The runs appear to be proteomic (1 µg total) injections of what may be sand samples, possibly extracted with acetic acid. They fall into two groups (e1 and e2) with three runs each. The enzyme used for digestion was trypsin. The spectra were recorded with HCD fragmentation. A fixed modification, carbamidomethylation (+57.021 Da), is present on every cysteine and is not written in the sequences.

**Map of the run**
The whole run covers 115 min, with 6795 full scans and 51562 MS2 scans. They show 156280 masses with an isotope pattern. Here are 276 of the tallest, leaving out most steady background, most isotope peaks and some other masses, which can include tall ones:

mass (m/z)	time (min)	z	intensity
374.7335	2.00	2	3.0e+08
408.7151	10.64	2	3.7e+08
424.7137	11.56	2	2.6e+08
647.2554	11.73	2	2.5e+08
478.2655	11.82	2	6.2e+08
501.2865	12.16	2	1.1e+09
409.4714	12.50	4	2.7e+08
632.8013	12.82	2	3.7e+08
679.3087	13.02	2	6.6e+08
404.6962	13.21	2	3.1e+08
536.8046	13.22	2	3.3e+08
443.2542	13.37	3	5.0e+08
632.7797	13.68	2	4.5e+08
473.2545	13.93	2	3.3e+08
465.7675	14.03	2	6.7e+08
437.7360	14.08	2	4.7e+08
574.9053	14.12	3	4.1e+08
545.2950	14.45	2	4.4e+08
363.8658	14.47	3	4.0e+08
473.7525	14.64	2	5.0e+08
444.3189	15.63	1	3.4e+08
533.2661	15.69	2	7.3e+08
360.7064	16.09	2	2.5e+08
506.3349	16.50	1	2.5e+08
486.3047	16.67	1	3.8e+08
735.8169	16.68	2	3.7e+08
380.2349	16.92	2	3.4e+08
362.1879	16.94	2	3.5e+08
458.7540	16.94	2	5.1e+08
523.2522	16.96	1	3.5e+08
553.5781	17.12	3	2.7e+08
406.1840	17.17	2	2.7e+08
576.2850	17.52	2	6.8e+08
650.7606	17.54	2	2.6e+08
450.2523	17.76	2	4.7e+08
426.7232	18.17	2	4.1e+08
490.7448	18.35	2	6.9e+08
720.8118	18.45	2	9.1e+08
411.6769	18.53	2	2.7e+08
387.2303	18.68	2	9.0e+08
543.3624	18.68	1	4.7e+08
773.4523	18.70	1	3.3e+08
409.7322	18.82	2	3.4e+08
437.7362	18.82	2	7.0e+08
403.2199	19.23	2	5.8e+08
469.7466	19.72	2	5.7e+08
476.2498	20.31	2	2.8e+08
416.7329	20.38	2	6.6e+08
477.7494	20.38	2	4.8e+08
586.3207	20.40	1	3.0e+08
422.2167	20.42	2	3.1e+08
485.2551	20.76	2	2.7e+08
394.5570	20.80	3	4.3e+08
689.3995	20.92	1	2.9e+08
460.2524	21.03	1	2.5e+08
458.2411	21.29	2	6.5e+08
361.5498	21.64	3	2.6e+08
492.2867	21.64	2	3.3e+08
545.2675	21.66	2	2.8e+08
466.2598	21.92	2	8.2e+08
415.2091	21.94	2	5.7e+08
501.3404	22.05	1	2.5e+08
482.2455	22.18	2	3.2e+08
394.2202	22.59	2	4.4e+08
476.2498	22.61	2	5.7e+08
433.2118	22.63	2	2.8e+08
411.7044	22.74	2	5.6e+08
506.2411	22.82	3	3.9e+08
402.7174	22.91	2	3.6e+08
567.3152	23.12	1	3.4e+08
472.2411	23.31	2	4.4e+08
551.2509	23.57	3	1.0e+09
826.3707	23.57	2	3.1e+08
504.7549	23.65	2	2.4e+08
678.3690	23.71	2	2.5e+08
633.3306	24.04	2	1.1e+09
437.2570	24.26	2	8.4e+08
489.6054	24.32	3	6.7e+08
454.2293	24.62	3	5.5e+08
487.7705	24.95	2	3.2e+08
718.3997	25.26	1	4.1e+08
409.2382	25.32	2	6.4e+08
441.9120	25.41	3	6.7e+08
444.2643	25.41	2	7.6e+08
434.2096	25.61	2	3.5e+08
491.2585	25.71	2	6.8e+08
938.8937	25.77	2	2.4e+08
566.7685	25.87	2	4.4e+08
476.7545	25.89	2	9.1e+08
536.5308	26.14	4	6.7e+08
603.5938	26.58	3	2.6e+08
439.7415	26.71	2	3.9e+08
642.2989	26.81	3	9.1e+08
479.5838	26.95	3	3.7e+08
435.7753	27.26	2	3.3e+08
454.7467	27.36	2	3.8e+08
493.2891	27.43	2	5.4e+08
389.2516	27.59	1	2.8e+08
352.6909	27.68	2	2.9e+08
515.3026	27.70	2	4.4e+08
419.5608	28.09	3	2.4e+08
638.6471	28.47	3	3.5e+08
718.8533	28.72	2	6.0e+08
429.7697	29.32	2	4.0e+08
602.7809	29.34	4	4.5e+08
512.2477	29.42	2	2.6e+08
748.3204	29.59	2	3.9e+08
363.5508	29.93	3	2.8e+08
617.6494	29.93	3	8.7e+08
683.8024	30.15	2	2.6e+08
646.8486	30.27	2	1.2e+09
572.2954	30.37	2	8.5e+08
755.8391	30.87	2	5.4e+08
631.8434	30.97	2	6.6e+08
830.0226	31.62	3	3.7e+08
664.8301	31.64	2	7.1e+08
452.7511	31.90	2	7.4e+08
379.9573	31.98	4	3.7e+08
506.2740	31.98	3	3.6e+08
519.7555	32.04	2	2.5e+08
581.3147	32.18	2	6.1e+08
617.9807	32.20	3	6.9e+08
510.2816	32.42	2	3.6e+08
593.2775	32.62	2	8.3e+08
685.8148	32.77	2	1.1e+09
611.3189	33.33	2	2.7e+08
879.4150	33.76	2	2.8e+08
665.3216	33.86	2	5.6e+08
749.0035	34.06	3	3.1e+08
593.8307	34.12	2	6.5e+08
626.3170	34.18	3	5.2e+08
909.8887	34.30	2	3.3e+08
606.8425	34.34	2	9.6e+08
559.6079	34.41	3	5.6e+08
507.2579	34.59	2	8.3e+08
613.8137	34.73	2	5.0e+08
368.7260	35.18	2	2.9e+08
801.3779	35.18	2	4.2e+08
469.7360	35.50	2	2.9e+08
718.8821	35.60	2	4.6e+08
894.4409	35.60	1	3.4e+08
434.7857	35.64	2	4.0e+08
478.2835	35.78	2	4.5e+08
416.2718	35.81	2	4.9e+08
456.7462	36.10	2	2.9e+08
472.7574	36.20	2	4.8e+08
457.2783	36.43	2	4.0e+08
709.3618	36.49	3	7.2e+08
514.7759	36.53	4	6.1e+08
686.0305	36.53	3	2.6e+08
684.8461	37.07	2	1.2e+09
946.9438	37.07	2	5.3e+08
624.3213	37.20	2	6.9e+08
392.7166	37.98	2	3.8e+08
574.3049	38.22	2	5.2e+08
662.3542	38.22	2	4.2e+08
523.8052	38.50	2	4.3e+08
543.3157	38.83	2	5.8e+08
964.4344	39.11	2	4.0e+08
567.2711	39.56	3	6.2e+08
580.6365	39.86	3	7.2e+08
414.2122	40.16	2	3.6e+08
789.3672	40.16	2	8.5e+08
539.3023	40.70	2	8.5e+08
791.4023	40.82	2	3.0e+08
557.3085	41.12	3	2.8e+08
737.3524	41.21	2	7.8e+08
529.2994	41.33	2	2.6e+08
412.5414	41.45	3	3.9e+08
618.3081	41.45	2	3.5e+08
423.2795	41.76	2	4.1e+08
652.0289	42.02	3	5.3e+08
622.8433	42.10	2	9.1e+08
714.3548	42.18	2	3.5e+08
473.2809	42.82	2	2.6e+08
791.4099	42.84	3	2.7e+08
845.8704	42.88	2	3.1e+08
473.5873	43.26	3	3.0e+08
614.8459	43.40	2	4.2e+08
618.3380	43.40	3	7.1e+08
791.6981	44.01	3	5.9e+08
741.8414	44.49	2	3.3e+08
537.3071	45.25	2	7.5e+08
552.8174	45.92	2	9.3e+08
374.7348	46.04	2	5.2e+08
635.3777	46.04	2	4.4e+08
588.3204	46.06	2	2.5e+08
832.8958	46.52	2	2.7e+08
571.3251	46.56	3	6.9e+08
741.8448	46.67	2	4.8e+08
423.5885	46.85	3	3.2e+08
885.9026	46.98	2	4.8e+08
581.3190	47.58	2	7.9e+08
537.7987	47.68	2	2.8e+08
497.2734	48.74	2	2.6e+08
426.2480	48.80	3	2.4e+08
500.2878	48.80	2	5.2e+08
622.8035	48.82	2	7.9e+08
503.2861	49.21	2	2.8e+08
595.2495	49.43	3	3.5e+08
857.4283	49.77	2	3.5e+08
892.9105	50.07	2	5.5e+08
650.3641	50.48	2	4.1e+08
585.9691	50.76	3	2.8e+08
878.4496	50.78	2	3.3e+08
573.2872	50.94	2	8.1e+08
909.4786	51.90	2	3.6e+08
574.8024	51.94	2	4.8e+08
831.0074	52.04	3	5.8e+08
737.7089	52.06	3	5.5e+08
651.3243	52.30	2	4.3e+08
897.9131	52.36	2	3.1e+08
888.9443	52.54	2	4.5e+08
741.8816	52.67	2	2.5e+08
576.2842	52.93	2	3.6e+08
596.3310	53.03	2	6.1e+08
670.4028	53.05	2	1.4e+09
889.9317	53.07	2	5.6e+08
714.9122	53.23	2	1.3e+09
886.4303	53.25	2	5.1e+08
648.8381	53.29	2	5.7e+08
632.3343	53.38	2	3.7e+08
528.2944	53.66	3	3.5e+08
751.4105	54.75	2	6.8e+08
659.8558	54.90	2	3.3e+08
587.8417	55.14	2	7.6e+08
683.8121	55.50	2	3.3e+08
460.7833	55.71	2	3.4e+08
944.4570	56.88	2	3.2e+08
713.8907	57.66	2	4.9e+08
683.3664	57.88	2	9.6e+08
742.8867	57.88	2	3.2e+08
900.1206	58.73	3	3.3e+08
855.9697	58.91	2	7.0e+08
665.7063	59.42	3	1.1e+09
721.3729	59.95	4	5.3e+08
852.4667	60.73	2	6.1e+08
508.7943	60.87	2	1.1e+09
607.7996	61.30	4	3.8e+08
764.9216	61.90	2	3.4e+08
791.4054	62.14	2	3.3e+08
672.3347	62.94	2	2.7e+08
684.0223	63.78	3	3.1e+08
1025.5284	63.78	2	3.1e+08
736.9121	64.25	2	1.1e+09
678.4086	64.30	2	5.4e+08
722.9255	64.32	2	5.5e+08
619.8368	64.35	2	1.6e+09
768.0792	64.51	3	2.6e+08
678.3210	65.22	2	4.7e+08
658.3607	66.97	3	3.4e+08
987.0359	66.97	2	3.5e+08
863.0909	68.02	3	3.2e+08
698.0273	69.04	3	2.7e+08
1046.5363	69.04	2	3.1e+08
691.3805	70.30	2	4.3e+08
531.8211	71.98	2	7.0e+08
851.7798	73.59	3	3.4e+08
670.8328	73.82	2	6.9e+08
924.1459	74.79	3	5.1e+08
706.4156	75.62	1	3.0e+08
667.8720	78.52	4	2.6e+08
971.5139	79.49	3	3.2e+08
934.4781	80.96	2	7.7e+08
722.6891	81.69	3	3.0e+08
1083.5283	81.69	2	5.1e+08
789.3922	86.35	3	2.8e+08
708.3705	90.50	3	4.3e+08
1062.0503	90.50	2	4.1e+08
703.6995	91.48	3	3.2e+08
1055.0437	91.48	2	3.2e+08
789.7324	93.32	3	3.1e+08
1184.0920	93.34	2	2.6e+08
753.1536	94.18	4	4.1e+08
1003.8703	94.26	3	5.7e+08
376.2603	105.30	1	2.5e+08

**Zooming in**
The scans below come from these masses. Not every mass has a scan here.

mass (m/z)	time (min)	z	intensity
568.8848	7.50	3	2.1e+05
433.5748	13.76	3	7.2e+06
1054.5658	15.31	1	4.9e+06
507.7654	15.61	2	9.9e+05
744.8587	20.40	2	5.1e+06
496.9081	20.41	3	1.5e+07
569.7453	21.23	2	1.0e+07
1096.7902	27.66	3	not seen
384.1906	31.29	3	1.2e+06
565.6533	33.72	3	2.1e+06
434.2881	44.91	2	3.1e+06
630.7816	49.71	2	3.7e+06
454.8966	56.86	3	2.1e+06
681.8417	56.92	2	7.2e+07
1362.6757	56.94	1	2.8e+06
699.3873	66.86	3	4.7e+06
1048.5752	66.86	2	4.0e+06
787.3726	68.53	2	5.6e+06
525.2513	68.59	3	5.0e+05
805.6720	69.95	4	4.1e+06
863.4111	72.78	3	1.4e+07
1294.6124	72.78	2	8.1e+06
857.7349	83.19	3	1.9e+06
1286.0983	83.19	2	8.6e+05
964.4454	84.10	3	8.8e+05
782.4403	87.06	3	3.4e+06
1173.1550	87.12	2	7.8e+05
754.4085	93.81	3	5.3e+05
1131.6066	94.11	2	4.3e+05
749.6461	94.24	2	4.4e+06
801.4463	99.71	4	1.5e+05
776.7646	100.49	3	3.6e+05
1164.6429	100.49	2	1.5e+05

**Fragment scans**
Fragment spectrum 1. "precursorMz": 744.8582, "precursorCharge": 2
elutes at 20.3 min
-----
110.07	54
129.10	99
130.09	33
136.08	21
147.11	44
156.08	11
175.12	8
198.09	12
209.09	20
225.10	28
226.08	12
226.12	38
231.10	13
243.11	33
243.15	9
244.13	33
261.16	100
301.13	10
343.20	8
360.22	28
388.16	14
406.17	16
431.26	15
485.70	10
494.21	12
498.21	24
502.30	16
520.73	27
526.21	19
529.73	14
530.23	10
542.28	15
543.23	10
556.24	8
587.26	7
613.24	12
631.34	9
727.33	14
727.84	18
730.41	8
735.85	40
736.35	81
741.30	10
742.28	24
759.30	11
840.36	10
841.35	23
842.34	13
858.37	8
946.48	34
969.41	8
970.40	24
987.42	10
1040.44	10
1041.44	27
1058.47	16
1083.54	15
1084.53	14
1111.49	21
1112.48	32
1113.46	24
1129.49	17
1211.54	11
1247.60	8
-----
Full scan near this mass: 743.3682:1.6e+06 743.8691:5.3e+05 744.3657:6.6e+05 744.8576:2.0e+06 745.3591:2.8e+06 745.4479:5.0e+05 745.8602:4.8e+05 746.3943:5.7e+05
Peptide: QNYHSEVEAAVNK [confident, 99%]
Fragment annotation:
| m/z | ion |
|---|---|
| 147.11 | y1 |
| 261.16 | y2 |
| 360.22 | y3 |
| 431.26 | y4 |
| 502.30 | y5 |
| 631.34 | y6 |
| 730.41 | y7 |
| 946.48 | y9 |
| 1083.54 | y10 |
| 542.28 | y10++ |
| 243.11 | b2 |
| 406.17 | b3 |
| 543.23 | b4 |
| 759.30 | b6 |
| 858.37 | b7 |
| 987.42 | b8 |
| 494.21 | b8++ |
| 1058.47 | b9 |
| 529.73 | b9++ |
| 1129.49 | b10 |
| 129.10 | y1-H2O |
| 130.09 | y1-NH3 |
| 243.15 | y2-H2O |
| 244.13 | y2-NH3 |
| 343.20 | y3-NH3 |
| 225.10 | b2-H2O |
| 226.08 | b2-NH3 |
| 388.16 | b3-H2O |
| 526.21 | b4-NH3 |
| 613.24 | b5-NH3 |
| 741.30 | b6-H2O |
| 742.28 | b6-NH3 |
| 840.36 | b7-H2O |
| 841.35 | b7-NH3 |
| 969.41 | b8-H2O |
| 970.40 | b8-NH3 |
| 485.70 | b8-NH3++ |
| 1040.44 | b9-H2O |
| 1041.44 | b9-NH3 |
| 520.73 | b9-H2O++ |
| 1111.49 | b10-H2O |
| 1112.48 | b10-NH3 |
| 556.24 | b10-H2O++ |
| 1211.54 | b11-NH3 |
| 735.85 | p-H2O++ |
| 736.35 | p-NH3++ |
| 301.13 | YH internal |
| 110.07 | imm(H) |
| 136.08 | imm(Y) |

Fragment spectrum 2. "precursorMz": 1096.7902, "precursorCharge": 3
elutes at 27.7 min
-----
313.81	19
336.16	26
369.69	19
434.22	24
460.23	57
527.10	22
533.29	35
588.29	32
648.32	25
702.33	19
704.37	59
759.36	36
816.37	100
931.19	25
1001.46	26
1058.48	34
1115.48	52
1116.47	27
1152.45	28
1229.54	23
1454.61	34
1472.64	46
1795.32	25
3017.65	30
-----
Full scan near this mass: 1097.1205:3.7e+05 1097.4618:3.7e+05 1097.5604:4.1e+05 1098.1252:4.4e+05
Peptide: GGSGGQGGWGGSQDGGSQGGWGGQNGGGQGGNQGGGGGR [possible, 60%]
Fragment annotation:
| m/z | ion |
|---|---|
| 460.23 | y6 |
| 588.29 | y7 |
| 702.33 | y8 |
| 759.36 | y9 |
| 816.37 | y10 |
| 1001.46 | y12 |
| 1058.48 | y13 |
| 1115.48 | y14 |
| 1229.54 | y15 |
| 1454.61 | y18-NH3 |

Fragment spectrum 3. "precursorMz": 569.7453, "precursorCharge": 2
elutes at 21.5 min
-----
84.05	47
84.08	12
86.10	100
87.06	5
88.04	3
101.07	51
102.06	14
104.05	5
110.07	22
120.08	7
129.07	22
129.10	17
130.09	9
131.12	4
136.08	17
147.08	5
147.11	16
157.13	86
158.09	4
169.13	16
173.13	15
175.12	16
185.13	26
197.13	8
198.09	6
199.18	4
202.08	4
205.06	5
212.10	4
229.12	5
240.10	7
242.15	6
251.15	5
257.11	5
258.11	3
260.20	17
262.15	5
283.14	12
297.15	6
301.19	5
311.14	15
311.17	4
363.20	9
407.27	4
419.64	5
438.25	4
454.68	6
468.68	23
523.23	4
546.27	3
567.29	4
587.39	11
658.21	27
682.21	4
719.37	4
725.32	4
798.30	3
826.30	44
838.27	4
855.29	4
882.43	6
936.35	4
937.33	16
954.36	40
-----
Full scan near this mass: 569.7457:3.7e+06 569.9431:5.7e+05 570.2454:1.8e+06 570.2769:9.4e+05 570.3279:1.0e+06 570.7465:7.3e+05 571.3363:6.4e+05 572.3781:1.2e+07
Peptide: unknown

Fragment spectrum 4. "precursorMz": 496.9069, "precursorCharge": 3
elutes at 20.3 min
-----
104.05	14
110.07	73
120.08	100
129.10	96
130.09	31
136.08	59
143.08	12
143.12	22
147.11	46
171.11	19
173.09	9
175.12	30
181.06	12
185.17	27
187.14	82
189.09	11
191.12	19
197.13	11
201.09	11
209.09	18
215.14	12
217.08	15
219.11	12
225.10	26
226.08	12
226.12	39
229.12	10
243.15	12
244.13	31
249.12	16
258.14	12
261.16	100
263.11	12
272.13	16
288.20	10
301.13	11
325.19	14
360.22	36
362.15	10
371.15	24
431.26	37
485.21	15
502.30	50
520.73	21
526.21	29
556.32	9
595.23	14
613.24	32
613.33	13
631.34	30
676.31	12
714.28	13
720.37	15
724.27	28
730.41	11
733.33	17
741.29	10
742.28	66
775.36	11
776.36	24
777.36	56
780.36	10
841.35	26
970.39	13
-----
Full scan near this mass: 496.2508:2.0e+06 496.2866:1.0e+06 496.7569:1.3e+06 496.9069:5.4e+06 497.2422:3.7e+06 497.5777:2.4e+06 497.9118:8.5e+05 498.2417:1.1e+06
The same neutral mass as scan 1, at another charge and at about the same time. The peaks in common include that scan's y1, y2, y3, y4, y5, y6 and y7.
Peptide: QNYHSEVEAAVNK [confident, 99%]
Fragment annotation:
| m/z | ion |
|---|---|
| 147.11 | y1 |
| 261.16 | y2 |
| 360.22 | y3 |
| 431.26 | y4 |
| 502.30 | y5 |
| 631.34 | y6 |
| 730.41 | y7 |
| 129.10 | y1-H2O |
| 130.09 | y1-NH3 |
| 243.15 | y2-H2O |
| 244.13 | y2-NH3 |
| 613.33 | y6-H2O |
| 225.10 | b2-H2O |
| 226.08 | b2-NH3 |
| 526.21 | b4-NH3 |
| 263.11 | b4-H2O++ |
| 613.24 | b5-NH3 |
| 741.29 | b6-H2O |
| 742.28 | b6-NH3 |
| 371.15 | b6-H2O++ |
| 841.35 | b7-NH3 |
| 970.39 | b8-NH3 |
| 485.21 | b8-H2O++ |
| 520.73 | b9-H2O++ |
| 143.08 | AA internal |
| 143.12 | AV-CO internal |
| 171.11 | AV internal |
| 173.09 | EA-CO internal |
| 189.09 | SE-CO internal |
| 201.09 | EA internal |
| 217.08 | SE internal |
| 229.12 | EV internal |
| 272.13 | EAA internal |
| 301.13 | YH internal |
| 110.07 | imm(H) |
| 136.08 | imm(Y) |

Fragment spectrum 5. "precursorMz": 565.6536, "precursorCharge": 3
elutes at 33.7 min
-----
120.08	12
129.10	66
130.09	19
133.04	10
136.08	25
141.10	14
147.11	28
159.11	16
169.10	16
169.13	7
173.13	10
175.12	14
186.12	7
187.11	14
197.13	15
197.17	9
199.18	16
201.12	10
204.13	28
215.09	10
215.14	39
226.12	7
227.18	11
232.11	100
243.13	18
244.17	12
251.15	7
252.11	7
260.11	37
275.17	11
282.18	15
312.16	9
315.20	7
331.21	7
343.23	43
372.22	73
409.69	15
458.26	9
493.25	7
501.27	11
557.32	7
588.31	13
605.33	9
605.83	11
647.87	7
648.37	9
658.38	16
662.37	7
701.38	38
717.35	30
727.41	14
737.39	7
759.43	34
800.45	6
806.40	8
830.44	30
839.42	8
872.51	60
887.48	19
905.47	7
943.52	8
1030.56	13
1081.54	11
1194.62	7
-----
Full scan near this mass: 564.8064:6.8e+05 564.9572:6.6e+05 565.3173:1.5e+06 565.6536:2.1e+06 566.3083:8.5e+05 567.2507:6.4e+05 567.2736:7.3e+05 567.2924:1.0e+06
Peptide: KLELAQFHGQGIPAGK at M+1 [confident, 99%]
Fragment annotation:
| m/z | ion |
|---|---|
| 147.11 | y1 |
| 204.13 | y2 |
| 275.17 | y3 |
| 372.22 | y4 |
| 727.41 | y8 |
| 605.83 | y12++ |
| 662.37 | y13++ |
| 605.33 | b11++ |
| 129.10 | y1-H2O |
| 130.09 | y1-NH3 |
| 186.12 | y2-H2O |
| 187.11 | y2-NH3 |
| 701.38 | b13-H2O++ |
| 737.39 | b14-NH3++ |
| 343.23 | a3 |
| 226.12 | PAG internal |
| 282.18 | IPA internal |
| 120.08 | imm(F) |

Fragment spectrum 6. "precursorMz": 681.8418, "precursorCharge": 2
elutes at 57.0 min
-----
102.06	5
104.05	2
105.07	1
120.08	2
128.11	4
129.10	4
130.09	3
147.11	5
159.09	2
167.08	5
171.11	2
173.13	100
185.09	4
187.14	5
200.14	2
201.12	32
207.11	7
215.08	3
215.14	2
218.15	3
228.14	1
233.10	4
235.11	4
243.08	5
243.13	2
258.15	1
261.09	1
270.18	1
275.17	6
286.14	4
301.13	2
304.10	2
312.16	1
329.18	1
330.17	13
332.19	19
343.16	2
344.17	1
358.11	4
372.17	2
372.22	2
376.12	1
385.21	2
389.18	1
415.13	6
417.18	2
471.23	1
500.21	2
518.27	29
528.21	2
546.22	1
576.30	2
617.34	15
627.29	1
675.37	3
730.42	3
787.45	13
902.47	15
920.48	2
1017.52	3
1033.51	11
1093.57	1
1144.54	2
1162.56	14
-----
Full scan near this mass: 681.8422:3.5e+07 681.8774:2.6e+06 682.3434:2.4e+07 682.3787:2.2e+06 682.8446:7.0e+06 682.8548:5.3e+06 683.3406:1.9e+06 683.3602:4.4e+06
Peptide: SIEMDGLVWGGAK [confident, 99%]
Fragment annotation:
| m/z | ion |
|---|---|
| 147.11 | y1 |
| 218.15 | y2 |
| 275.17 | y3 |
| 332.19 | y4 |
| 518.27 | y5 |
| 617.34 | y6 |
| 730.42 | y7 |
| 787.45 | y8 |
| 902.47 | y9 |
| 1033.51 | y10 |
| 1162.56 | y11 |
| 201.12 | b2 |
| 330.17 | b3 |
| 129.10 | y1-H2O |
| 130.09 | y1-NH3 |
| 200.14 | y2-H2O |
| 258.15 | y3-NH3 |
| 1144.54 | y11-H2O |
| 312.16 | b3-H2O |
| 173.13 | a2 |
| 171.11 | GL internal |
| 215.14 | IE-CO internal |
| 233.10 | EM-CO internal |
| 243.08 | EM-H2O internal |
| 243.13 | IE internal |
| 261.09 | EM internal |
| 270.18 | GLV internal |
| 286.14 | DGL internal |
| 301.13 | WGG internal |
| 304.10 | MDG internal |
| 358.11 | EMD-H2O internal |
| 372.17 | WGGA internal |
| 376.12 | EMD internal |
| 385.21 | DGLV internal |
| 417.18 | MDGL internal |
| 102.06 | imm(E) |
| 104.05 | imm(M) |
| 159.09 | imm(W) |

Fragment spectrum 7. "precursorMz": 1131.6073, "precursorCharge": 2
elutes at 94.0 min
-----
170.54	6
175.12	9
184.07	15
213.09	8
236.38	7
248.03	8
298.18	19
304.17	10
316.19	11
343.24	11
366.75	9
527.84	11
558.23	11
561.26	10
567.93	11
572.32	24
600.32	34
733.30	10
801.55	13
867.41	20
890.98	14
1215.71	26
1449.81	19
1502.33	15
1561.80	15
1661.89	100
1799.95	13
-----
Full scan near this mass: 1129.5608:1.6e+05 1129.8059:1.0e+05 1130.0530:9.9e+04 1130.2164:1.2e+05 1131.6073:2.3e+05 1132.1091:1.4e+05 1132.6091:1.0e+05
Peptide: TTLFHPDYAPLVELLQTFR at M+1 [probable, 90%]
Fragment annotation:
| m/z | ion |
|---|---|
| 175.12 | y1 |
| 1215.71 | y10 |
| 1449.81 | y12 |
| 1661.89 | y14 |
| 316.19 | b3 |
| 600.32 | b5 |
| 890.98 | y15-H2O++ |
| 298.18 | b3-H2O |
| 572.32 | a5 |
| 213.09 | PD internal |

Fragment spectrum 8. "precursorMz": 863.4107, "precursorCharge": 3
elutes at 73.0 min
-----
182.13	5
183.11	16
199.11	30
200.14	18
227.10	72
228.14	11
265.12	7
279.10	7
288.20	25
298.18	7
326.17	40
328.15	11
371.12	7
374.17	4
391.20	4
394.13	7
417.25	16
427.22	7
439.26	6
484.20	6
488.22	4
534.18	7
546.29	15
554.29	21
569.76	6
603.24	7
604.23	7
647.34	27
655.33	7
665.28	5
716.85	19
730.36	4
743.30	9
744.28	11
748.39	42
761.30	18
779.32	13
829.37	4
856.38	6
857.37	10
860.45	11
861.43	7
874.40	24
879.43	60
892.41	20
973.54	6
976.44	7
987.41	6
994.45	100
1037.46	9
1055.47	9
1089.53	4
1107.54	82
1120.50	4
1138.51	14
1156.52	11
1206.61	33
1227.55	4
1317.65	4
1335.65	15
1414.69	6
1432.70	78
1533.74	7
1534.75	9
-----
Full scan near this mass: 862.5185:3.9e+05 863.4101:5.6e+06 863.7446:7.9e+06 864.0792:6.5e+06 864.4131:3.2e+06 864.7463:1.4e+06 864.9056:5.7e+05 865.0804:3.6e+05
Peptide: QVYDDGTLYTPEVLDMTTEELR [confident, 99%]
Fragment annotation:
| m/z | ion |
|---|---|
| 288.20 | y2 |
| 417.25 | y3 |
| 546.29 | y4 |
| 647.34 | y5 |
| 748.39 | y6 |
| 879.43 | y7 |
| 994.45 | y8 |
| 1107.54 | y9 |
| 1206.61 | y10 |
| 1335.65 | y11 |
| 1432.70 | y12 |
| 716.85 | y12++ |
| 1533.74 | y13 |
| 228.14 | b2 |
| 391.20 | b3 |
| 779.32 | b7 |
| 892.41 | b8 |
| 1055.47 | b9 |
| 1156.52 | b10 |
| 976.44 | y8-H2O |
| 1089.53 | y9-H2O |
| 1317.65 | y11-H2O |
| 1414.69 | y12-H2O |
| 374.17 | b3-NH3 |
| 488.22 | b4-H2O |
| 603.24 | b5-H2O |
| 604.23 | b5-NH3 |
| 874.40 | b8-H2O |
| 1037.46 | b9-H2O |
| 1138.51 | b10-H2O |
| 200.14 | a2 |
| 199.11 | TP internal |
| 227.10 | PE internal |
| 265.12 | YT internal |
| 279.10 | YD internal |
| 326.17 | PEV internal |
| 328.15 | TPE internal |
| 394.13 | YDD internal |
| 427.22 | TPEV internal |
| 554.29 | PEVLD internal |
| 1534.75 | y13 13C |

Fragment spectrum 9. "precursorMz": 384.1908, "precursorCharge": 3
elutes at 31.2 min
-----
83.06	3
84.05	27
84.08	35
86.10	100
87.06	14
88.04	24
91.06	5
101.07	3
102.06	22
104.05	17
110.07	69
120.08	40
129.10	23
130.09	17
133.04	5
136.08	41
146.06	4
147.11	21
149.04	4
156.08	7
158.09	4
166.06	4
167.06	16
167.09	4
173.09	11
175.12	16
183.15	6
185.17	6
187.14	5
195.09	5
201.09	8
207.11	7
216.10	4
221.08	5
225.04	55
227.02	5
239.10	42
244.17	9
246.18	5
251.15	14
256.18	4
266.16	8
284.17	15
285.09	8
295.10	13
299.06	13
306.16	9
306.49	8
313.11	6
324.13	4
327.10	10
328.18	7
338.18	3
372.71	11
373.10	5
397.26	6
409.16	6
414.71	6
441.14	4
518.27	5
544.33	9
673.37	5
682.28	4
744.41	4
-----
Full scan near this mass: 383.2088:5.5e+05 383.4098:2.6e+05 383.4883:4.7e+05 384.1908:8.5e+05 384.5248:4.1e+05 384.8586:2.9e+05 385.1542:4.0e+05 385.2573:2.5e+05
Peptide: NEYAEFLHK [confident, 99%]
Fragment annotation:
| m/z | ion |
|---|---|
| 147.11 | y1 |
| 284.17 | y2 |
| 397.26 | y3 |
| 544.33 | y4 |
| 673.37 | y5 |
| 744.41 | y6 |
| 372.71 | y6++ |
| 129.10 | y1-H2O |
| 130.09 | y1-NH3 |
| 266.16 | y2-H2O |
| 328.18 | y5-H2O++ |
| 87.06 | a1 |
| 216.10 | a2 |
| 173.09 | AE-CO internal |
| 201.09 | AE internal |
| 251.15 | LH internal |
| 84.05 | imm(E-H2O) |
| 84.08 | imm(K-NH3) |
| 86.10 | imm(L/I) |
| 102.06 | imm(E) |
| 110.07 | imm(H) |
| 120.08 | imm(F) |
| 136.08 | imm(Y) |

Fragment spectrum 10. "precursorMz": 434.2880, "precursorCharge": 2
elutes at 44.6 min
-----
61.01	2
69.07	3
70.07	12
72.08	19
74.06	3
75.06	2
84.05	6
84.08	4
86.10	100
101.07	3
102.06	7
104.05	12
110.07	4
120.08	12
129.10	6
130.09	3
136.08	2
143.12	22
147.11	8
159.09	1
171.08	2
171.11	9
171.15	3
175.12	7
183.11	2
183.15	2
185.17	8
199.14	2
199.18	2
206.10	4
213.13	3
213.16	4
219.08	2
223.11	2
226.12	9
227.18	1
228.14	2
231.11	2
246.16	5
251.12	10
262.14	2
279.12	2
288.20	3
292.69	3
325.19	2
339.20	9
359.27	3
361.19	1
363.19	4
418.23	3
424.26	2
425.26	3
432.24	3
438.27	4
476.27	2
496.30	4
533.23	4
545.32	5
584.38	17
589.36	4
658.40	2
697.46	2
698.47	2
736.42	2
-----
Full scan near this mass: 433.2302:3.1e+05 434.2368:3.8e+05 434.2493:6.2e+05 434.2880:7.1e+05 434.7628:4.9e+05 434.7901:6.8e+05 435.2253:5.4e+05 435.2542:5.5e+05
Peptide: GIIPQLVK [probable, 90%]
Fragment annotation:
| m/z | ion |
|---|---|
| 147.11 | y1 |
| 359.27 | y3 |
| 584.38 | y5 |
| 292.69 | y5++ |
| 697.46 | y6 |
| 171.11 | b2 |
| 129.10 | y1-H2O |
| 130.09 | y1-NH3 |
| 143.12 | a2 |
| 185.17 | LV-CO internal |
| 199.18 | II-CO internal |
| 213.16 | LV internal |
| 226.12 | PQ internal |
| 227.18 | II internal |
| 339.20 | IPQ internal |
| 438.27 | PQLV internal |
| 70.07 | imm(P) |
| 72.08 | imm(V) |
| 84.05 | imm(Q-NH3) |
| 84.08 | imm(K-NH3) |
| 86.10 | imm(L/I) |
| 101.07 | imm(Q) |

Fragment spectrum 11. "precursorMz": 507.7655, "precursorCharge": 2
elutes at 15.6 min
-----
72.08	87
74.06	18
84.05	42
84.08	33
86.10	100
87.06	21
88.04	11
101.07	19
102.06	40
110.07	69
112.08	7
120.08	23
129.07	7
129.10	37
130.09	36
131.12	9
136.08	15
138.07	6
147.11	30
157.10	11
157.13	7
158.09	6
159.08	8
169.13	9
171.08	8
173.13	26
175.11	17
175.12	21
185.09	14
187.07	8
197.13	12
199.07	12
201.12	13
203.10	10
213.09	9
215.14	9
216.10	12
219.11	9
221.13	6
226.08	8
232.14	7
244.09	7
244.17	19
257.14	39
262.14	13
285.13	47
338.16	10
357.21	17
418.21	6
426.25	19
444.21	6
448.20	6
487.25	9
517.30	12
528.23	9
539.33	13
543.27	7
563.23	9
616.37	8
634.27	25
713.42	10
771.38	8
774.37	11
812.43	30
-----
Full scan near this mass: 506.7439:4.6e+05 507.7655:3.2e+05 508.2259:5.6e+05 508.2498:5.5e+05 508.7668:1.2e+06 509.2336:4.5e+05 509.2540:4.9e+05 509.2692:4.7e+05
Peptide: TTGSELGPPR [probable, 90%]
Fragment annotation:
| m/z | ion |
|---|---|
| 175.12 | y1 |
| 426.25 | y4 |
| 539.33 | y5 |
| 812.43 | y8 |
| 203.10 | b2 |
| 158.09 | y1-NH3 |
| 185.09 | b2-H2O |
| 74.06 | a1 |
| 175.11 | a2 |
| 84.05 | imm(E-H2O) |
| 86.10 | imm(L/I) |
| 102.06 | imm(E) |
Looks chimeric with: KEGEVENVADDADK, 3+, precursor 506.90. Ions: y1 147.11, y2 262.14, b4 444.21, y4 448.20, y5 563.23, y6 634.27

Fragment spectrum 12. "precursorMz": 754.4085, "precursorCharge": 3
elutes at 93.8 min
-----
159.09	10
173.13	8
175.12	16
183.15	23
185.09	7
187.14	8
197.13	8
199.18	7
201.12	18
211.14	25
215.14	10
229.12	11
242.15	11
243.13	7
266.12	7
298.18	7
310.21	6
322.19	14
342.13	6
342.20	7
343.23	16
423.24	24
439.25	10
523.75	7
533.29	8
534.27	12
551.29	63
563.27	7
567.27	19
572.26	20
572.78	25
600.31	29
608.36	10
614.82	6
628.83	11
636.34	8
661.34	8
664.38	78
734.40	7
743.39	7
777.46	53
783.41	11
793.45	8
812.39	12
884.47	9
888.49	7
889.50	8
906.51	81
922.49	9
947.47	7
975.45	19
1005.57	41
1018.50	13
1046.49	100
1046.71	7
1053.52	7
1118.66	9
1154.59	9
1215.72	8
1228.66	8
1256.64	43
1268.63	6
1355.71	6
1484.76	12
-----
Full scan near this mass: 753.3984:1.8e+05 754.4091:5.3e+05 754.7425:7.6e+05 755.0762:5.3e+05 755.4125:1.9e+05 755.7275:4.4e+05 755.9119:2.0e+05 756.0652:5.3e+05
Peptide: TTLFHPDYAPLVELLQTFR [confident, 99%]
Fragment annotation:
| m/z | ion |
|---|---|
| 175.12 | y1 |
| 322.19 | y2 |
| 423.24 | y3 |
| 551.29 | y4 |
| 664.38 | y5 |
| 777.46 | y6 |
| 906.51 | y7 |
| 1005.57 | y8 |
| 1118.66 | y9 |
| 1215.72 | y10 |
| 608.36 | y10++ |
| 600.31 | b5 |
| 812.39 | b7 |
| 975.45 | b8 |
| 1046.49 | b9 |
| 523.75 | b9++ |
| 1256.64 | b11 |
| 628.83 | b11++ |
| 1355.71 | b12 |
| 1484.76 | b13 |
| 533.29 | y4-H2O |
| 534.27 | y4-NH3 |
| 888.49 | y7-H2O |
| 185.09 | b2-H2O |
| 298.18 | b3-H2O |
| 563.27 | b10-H2O++ |
| 947.47 | a8 |
| 1018.50 | a9 |
| 183.15 | PL-CO internal |
| 187.14 | TL-CO internal |
| 197.13 | TL-H2O internal |
| 201.12 | VE-CO internal |
| 211.14 | PL internal |
| 215.14 | TL internal |
| 229.12 | VE internal |
| 242.15 | LQ internal |
| 243.13 | EL internal |
| 310.21 | PLV internal |
| 342.20 | LVE internal |
| 439.25 | PLVE internal |
| 889.50 | y7-H2O 13C |

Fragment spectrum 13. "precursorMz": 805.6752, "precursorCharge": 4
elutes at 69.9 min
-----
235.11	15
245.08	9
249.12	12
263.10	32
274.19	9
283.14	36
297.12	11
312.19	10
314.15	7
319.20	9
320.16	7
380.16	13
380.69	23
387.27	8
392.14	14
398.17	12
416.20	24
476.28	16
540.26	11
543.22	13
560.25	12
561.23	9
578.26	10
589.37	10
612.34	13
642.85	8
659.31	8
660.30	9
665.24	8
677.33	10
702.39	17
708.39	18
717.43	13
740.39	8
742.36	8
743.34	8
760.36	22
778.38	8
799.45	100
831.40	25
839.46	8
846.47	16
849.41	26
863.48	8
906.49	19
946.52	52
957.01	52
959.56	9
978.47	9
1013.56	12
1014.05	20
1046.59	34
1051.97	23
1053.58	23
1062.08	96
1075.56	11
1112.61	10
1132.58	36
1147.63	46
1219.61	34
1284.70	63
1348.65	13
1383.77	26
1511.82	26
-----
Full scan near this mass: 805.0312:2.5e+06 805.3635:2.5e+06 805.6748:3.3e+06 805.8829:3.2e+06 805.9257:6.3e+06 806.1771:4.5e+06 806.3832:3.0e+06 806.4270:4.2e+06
Peptide: QGQTYVTAFTPLTSNVQVHTSLEQLSTIR [confident, 99%]
Fragment annotation:
| m/z | ion |
|---|---|
| 476.28 | y4 |
| 589.37 | y5 |
| 717.43 | y6 |
| 846.47 | y7 |
| 959.56 | y8 |
| 1046.59 | y9 |
| 1147.63 | y10 |
| 1284.70 | y11 |
| 642.85 | y11++ |
| 1383.77 | y12 |
| 1511.82 | y13 |
| 906.49 | y16++ |
| 957.01 | y17++ |
| 1013.56 | y18++ |
| 1062.08 | y19++ |
| 708.39 | y19+++ |
| 1112.61 | y20++ |
| 314.15 | b3 |
| 578.26 | b5 |
| 677.33 | b6 |
| 778.38 | b7 |
| 849.41 | b8 |
| 297.12 | b3-NH3 |
| 398.17 | b4-NH3 |
| 560.25 | b5-H2O |
| 561.23 | b5-NH3 |
| 659.31 | b6-H2O |
| 660.30 | b6-NH3 |
| 760.36 | b7-H2O |
| 831.40 | b8-H2O |
| 978.47 | b9-H2O |
| 249.12 | FT internal |
| 312.19 | TPL internal |
| 320.16 | TAF internal |
| 612.34 | PLTSNV internal |
| 1014.05 | y18++ 13C |

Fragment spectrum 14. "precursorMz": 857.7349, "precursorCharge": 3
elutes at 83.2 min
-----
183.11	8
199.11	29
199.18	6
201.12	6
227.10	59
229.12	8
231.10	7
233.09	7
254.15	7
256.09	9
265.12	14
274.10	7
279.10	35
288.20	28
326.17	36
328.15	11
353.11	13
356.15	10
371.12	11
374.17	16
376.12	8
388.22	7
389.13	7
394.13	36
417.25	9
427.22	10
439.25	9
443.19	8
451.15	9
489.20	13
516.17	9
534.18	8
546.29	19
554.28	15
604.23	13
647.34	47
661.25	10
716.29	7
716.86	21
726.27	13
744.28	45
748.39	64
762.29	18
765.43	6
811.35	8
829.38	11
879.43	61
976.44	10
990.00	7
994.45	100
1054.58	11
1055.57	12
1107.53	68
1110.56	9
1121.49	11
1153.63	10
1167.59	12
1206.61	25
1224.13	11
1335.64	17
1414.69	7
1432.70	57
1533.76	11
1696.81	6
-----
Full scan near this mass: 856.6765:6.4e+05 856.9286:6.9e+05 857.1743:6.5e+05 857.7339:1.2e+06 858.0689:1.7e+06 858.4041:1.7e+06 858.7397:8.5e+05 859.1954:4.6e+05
Relative to scan 8, this peptide measures about 17.03 Da lighter. Shared peaks include scan 8's y7, y8, y9, y10, y11, y12, y12++ and y13. Moved by the same mass: scan 8's b3 to 374.17, b7 to 762.29.
Peptide: (-17.03)-QVYDDGTLYTPEVLDMTTEELR [confident, 99%]
Fragment annotation:
| m/z | ion |
|---|---|
| 288.20 | y2 |
| 417.25 | y3 |
| 546.29 | y4 |
| 647.34 | y5 |
| 748.39 | y6 |
| 879.43 | y7 |
| 994.45 | y8 |
| 1107.53 | y9 |
| 1206.61 | y10 |
| 1335.64 | y11 |
| 1432.70 | y12 |
| 716.86 | y12++ |
| 1533.76 | y13 |
| 1696.81 | y14 |
| 374.17 | b3 |
| 489.20 | b4 |
| 604.23 | b5 |
| 661.25 | b6 |
| 762.29 | b7 |
| 976.44 | y8-H2O |
| 1414.69 | y12-H2O |
| 744.28 | b7-H2O |
| 1121.49 | b10-H2O |
| 183.11 | a2 |
| 199.11 | TP internal |
| 201.12 | EV-CO internal |
| 227.10 | PE internal |
| 229.12 | EV internal |
| 231.10 | TE internal |
| 256.09 | DGT-H2O internal |
| 265.12 | YT internal |
| 274.10 | DGT internal |
| 279.10 | YD internal |
| 326.17 | PEV internal |
| 328.15 | TPE internal |
| 394.13 | YDD internal |
| 427.22 | TPEV internal |
| 439.25 | PEVL internal |
| 451.15 | YDDG internal |
| 554.28 | PEVLD internal |

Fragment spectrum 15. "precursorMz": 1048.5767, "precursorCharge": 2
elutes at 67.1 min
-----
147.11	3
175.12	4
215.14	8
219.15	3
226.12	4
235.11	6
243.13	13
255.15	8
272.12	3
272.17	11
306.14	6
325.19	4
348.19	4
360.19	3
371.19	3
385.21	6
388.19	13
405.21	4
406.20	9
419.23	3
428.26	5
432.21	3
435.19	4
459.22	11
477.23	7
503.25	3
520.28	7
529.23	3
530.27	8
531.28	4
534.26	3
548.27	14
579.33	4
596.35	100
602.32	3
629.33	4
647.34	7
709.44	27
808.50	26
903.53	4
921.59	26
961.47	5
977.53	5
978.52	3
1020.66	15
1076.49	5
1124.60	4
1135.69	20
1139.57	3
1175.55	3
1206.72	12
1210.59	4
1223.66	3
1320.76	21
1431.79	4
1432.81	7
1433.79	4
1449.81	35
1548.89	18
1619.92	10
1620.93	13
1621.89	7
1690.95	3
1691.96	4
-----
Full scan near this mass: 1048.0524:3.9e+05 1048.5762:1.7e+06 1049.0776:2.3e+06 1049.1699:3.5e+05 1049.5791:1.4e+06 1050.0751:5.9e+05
Peptide: ELYAAVENADVIVIPAGVPR [confident, 99%]
Fragment annotation:
| m/z | ion |
|---|---|
| 175.12 | y1 |
| 272.17 | y2 |
| 428.26 | y4 |
| 596.35 | y6 |
| 709.44 | y7 |
| 808.50 | y8 |
| 921.59 | y9 |
| 1020.66 | y10 |
| 1135.69 | y11 |
| 1206.72 | y12 |
| 1320.76 | y13 |
| 1449.81 | y14 |
| 1548.89 | y15 |
| 1619.92 | y16 |
| 1690.95 | y17 |
| 243.13 | b2 |
| 406.20 | b3 |
| 477.23 | b4 |
| 548.27 | b5 |
| 647.34 | b6 |
| 961.47 | b9 |
| 1076.49 | b10 |
| 1175.55 | b11 |
| 255.15 | y2-NH3 |
| 579.33 | y6-NH3 |
| 1431.79 | y14-H2O |
| 388.19 | b3-H2O |
| 459.22 | b4-H2O |
| 530.27 | b5-H2O |
| 629.33 | b6-H2O |
| 215.14 | a2 |
| 520.28 | a5 |
| 226.12 | PAG internal |
| 235.11 | YA internal |
| 306.14 | YAA internal |
| 325.19 | PAGV internal |
| 348.19 | LYA internal |
| 371.19 | AAVE internal |
| 405.21 | YAAV internal |
| 419.23 | LYAA internal |
| 1620.93 | y16 13C |

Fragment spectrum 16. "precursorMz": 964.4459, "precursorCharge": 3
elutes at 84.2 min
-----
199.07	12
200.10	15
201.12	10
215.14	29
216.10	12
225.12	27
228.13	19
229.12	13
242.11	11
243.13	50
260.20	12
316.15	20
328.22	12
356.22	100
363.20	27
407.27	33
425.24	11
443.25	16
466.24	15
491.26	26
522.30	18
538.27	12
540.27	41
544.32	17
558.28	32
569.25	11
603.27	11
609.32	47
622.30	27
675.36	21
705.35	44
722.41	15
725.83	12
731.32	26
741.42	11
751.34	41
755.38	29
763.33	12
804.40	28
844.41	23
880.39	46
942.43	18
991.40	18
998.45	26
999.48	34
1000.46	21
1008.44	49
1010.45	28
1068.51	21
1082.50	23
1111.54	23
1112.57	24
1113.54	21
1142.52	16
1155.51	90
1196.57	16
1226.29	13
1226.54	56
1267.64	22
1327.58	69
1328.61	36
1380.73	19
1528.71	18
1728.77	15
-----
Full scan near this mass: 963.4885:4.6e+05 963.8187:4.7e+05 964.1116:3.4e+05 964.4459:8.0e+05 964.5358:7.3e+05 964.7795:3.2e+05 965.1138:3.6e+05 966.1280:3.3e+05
Peptide: LDSSEAQISEMTASLTAFQEEMQSTR at M+1 [confident, 99%]
Fragment annotation:
| m/z | ion |
|---|---|
| 363.20 | y3 |
| 491.26 | y4 |
| 622.30 | y5 |
| 751.34 | y6 |
| 880.39 | y7 |
| 1008.44 | y8 |
| 1155.51 | y9 |
| 1226.54 | y10 |
| 1327.58 | y11 |
| 229.12 | b2 |
| 316.15 | b3 |
| 731.32 | b7 |
| 844.41 | b8 |
| 569.25 | y9-H2O++ |
| 201.12 | a2 |

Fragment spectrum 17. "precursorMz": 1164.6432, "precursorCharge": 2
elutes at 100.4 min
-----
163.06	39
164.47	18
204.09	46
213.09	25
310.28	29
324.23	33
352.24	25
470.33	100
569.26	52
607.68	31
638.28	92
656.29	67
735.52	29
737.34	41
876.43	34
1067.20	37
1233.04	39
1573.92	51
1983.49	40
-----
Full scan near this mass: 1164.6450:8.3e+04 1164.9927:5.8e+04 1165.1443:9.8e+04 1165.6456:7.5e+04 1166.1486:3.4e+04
Peptide: (-17.03)-QLETNSVSTALITQEFLPLLK [possible, 60%]
Fragment annotation:
| m/z | ion |
|---|---|
| 470.33 | y4 |
| 1573.92 | y14 |
| 569.26 | b5 |
| 656.29 | b6 |
| 638.28 | b6-H2O |
| 737.34 | b7-H2O |
| 324.23 | LPL internal |

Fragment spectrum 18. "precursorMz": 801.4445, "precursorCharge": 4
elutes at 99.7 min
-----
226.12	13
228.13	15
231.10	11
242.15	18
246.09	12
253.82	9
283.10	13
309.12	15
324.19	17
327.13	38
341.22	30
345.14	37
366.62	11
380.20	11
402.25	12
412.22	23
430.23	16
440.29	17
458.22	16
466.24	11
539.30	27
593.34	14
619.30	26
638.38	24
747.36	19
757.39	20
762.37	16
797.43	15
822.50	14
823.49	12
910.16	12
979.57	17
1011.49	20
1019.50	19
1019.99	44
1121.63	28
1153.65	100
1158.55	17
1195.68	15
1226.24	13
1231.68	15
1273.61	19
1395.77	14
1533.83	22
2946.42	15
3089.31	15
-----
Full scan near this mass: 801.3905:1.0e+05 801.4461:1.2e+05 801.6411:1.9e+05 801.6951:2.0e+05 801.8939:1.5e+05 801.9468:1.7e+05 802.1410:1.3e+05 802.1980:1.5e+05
Peptide: ETNILATAFNNGVIVLHEIPSFALVHNLR [probable, 90%]
Fragment annotation:
| m/z | ion |
|---|---|
| 402.25 | y3 |
| 539.30 | y4 |
| 638.38 | y5 |
| 822.50 | y7 |
| 1153.65 | y10 |
| 1395.77 | y12 |
| 1121.63 | y20++ |
| 231.10 | b2 |
| 345.14 | b3 |
| 458.22 | b4 |
| 327.13 | b3-H2O |
| 430.23 | a4 |
| 341.22 | NIL internal |
| 380.20 | LHE internal |

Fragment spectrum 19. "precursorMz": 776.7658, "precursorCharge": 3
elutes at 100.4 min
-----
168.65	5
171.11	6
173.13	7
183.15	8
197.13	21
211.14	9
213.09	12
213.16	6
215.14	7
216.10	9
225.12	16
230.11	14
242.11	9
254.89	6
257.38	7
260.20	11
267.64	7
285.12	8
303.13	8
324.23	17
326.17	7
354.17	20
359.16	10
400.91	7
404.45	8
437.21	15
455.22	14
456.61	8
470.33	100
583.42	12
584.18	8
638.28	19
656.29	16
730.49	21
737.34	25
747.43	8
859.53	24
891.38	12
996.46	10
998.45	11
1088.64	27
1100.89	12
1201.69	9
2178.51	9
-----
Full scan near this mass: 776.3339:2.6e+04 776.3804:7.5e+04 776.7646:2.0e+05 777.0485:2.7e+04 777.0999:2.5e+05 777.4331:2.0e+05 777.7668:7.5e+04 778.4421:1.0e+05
Peptide: (-17.03)-QLETNSVSTALITQEFLPLLK [confident, 99%]
Fragment annotation:
| m/z | ion |
|---|---|
| 260.20 | y2 |
| 470.33 | y4 |
| 583.42 | y5 |
| 730.49 | y6 |
| 859.53 | y7 |
| 1088.64 | y9 |
| 225.12 | b2 |
| 354.17 | b3 |
| 455.22 | b4 |
| 656.29 | b6 |
| 437.21 | b4-H2O |
| 638.28 | b6-H2O |
| 737.34 | b7-H2O |
| 996.46 | b10-H2O |
| 197.13 | a2 |
| 326.17 | a3 |
| 183.15 | LP-CO internal |
| 211.14 | LP internal |
| 215.14 | IT internal |
| 216.10 | TN internal |
| 230.11 | TQ internal |
| 285.12 | TNS-H2O internal |
| 303.13 | TNS internal |
| 324.23 | LPL internal |
| 359.16 | TQE internal |

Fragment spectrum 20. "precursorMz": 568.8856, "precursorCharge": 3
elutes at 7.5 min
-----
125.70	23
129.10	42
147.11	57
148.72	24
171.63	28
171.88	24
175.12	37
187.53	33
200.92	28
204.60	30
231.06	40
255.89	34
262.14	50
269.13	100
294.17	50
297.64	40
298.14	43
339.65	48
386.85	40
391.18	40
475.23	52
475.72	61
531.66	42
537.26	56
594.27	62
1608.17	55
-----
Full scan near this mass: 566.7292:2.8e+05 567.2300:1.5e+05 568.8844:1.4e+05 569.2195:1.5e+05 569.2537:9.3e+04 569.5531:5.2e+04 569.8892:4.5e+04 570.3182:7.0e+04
Peptide: RHENGEDDDDMEDK [probable, 90%]
Fragment annotation:
| m/z | ion |
|---|---|
| 147.11 | y1 |
| 262.14 | y2 |
| 391.18 | y3 |
| 294.17 | b2 |
| 537.26 | b4 |
| 269.13 | b4++ |
| 594.27 | b5 |
| 297.64 | b5++ |
| 129.10 | y1-H2O |
| 231.06 | DD internal |

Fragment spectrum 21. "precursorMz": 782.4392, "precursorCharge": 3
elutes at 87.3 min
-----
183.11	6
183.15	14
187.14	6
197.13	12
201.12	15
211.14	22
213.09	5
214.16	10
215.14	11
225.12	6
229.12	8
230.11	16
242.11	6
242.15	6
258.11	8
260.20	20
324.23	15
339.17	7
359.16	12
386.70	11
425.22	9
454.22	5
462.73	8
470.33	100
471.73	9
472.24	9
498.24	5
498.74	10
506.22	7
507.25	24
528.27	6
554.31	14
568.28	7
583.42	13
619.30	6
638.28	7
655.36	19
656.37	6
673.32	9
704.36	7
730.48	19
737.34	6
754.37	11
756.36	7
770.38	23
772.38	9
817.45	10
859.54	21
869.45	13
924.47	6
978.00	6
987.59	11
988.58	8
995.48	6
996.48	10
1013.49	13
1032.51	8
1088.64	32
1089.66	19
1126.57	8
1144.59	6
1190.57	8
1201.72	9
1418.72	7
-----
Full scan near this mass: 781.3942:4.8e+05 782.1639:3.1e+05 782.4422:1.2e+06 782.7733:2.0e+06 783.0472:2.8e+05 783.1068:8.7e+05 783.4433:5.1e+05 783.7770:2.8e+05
Relative to scan 19, the neutral mass is about 17.02 Da heavier. Recurring here: that scan's y2, y4, y5, y6, y7 and y9. Moved by the same mass: that scan's b2 to 242.15, b4 to 472.24, b6 to 673.32.
Peptide: QLETNSVSTALITQEFLPLLK [confident, 99%]
Fragment annotation:
| m/z | ion |
|---|---|
| 260.20 | y2 |
| 187.14 | y3++ |
| 470.33 | y4 |
| 583.42 | y5 |
| 730.48 | y6 |
| 859.54 | y7 |
| 987.59 | y8 |
| 1088.64 | y9 |
| 1201.72 | y10 |
| 242.15 | b2 |
| 472.24 | b4 |
| 673.32 | b6 |
| 772.38 | b7 |
| 1144.59 | b11 |
| 225.12 | b2-NH3 |
| 568.28 | b5-H2O |
| 754.37 | b7-H2O |
| 1013.49 | b10-H2O |
| 1126.57 | b11-H2O |
| 214.16 | a2 |
| 183.15 | LP-CO internal |
| 197.13 | IT-H2O internal |
| 211.14 | LP internal |
| 215.14 | IT internal |
| 230.11 | TQ internal |
| 258.11 | QE internal |
| 324.23 | LPL internal |
| 359.16 | TQE internal |
| 506.22 | TQEF internal |

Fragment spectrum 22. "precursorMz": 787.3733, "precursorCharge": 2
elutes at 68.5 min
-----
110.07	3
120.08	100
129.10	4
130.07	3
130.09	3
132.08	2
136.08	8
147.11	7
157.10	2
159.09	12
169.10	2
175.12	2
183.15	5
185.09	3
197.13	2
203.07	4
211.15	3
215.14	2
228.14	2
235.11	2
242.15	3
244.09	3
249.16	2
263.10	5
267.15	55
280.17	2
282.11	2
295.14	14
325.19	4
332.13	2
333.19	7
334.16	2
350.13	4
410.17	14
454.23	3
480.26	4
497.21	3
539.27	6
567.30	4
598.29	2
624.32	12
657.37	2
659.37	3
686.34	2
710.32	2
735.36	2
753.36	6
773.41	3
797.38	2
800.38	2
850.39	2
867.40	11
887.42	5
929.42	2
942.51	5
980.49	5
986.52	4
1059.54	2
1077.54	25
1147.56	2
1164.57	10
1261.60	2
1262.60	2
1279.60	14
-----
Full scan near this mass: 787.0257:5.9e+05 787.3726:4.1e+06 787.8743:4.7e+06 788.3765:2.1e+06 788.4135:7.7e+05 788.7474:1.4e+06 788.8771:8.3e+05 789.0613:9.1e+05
Peptide: FFDSPLNEGSFWK [confident, 99%]
Fragment annotation:
| m/z | ion |
|---|---|
| 147.11 | y1 |
| 333.19 | y2 |
| 480.26 | y3 |
| 567.30 | y4 |
| 624.32 | y5 |
| 753.36 | y6 |
| 867.40 | y7 |
| 980.49 | y8 |
| 1077.54 | y9 |
| 539.27 | y9++ |
| 1164.57 | y10 |
| 1279.60 | y11 |
| 295.14 | b2 |
| 410.17 | b3 |
| 497.21 | b4 |
| 129.10 | y1-H2O |
| 130.09 | y1-NH3 |
| 267.15 | a2 |
| 157.10 | SP-CO internal |
| 183.15 | PL-CO internal |
| 185.09 | SP internal |
| 203.07 | DS internal |
| 211.15 | PL internal |
| 228.14 | LN internal |
| 235.11 | SF internal |
| 244.09 | NE internal |
| 263.10 | FD internal |
| 325.19 | PLN internal |
| 332.13 | FDS-H2O internal |
| 334.16 | FW internal |
| 350.13 | FDS internal |
| 454.23 | PLNE internal |
| 598.29 | PLNEGS internal |
| 120.08 | imm(F) |
| 159.09 | imm(W) |

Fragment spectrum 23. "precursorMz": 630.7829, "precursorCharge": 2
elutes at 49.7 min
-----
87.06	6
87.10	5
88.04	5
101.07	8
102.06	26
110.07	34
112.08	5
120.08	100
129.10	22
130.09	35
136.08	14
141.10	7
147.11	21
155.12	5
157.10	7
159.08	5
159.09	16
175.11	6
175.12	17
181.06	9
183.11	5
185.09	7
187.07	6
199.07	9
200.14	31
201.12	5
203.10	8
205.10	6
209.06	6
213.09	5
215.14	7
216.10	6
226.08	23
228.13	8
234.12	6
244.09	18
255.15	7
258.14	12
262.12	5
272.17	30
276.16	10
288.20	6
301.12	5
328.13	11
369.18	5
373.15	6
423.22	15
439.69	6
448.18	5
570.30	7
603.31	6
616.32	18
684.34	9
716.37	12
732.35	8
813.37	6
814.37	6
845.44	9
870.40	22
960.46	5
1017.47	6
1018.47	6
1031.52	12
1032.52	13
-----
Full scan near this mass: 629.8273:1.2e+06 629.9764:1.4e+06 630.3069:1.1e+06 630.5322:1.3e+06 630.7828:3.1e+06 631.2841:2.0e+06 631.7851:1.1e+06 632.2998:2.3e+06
Peptide: ENFGENFFEK [confident, 99%]
Fragment annotation:
| m/z | ion |
|---|---|
| 147.11 | y1 |
| 276.16 | y2 |
| 423.22 | y3 |
| 570.30 | y4 |
| 684.34 | y5 |
| 813.37 | y6 |
| 870.40 | y7 |
| 1017.47 | y8 |
| 244.09 | b2 |
| 448.18 | b4 |
| 129.10 | y1-H2O |
| 130.09 | y1-NH3 |
| 258.14 | y2-H2O |
| 226.08 | b2-H2O |
| 373.15 | b3-H2O |
| 102.06 | a1 |
| 216.10 | a2 |
| 159.08 | GE-CO internal |
| 187.07 | GE internal |
| 205.10 | FG internal |
| 234.12 | NF-CO internal |
| 262.12 | NF internal |
| 301.12 | GEN internal |
| 87.06 | imm(N) |
| 120.08 | imm(F) |
| 1018.47 | y8 13C |

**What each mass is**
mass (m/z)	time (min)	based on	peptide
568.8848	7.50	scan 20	RHENGEDDDDMEDK
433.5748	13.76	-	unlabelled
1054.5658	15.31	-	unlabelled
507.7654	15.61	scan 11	TTGSELGPPR
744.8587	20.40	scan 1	QNYHSEVEAAVNK
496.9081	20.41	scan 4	QNYHSEVEAAVNK
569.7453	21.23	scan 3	unlabelled
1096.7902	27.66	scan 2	GGSGGQGGWGGSQDGGSQGGWGGQNGGGQGGNQGGGGGR (uncertain)
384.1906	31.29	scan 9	NEYAEFLHK
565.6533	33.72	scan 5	KLELAQFHGQGIPAGK at M+1
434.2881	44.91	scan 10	GIIPQLVK
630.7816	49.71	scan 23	ENFGENFFEK
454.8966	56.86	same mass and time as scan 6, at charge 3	SIEMDGLVWGGAK
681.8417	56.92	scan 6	SIEMDGLVWGGAK
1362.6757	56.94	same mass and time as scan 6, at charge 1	SIEMDGLVWGGAK
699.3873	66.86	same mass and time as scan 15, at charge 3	ELYAAVENADVIVIPAGVPR
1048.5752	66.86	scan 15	ELYAAVENADVIVIPAGVPR
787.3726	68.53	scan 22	FFDSPLNEGSFWK
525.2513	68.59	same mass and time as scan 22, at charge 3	FFDSPLNEGSFWK
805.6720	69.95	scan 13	QGQTYVTAFTPLTSNVQVHTSLEQLSTIR
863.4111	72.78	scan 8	QVYDDGTLYTPEVLDMTTEELR
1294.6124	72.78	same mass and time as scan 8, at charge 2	QVYDDGTLYTPEVLDMTTEELR
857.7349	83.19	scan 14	(-17.03)-QVYDDGTLYTPEVLDMTTEELR
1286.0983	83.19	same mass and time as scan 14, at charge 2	(-17.03)-QVYDDGTLYTPEVLDMTTEELR
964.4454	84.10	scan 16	LDSSEAQISEMTASLTAFQEEMQSTR at M+1
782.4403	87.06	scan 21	QLETNSVSTALITQEFLPLLK
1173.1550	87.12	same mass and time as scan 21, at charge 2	QLETNSVSTALITQEFLPLLK
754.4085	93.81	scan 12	TTLFHPDYAPLVELLQTFR
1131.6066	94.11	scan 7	TTLFHPDYAPLVELLQTFR at M+1
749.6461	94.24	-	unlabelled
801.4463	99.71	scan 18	ETNILATAFNNGVIVLHEIPSFALVHNLR
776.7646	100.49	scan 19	(-17.03)-QLETNSVSTALITQEFLPLLK
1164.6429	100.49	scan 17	(-17.03)-QLETNSVSTALITQEFLPLLK (uncertain)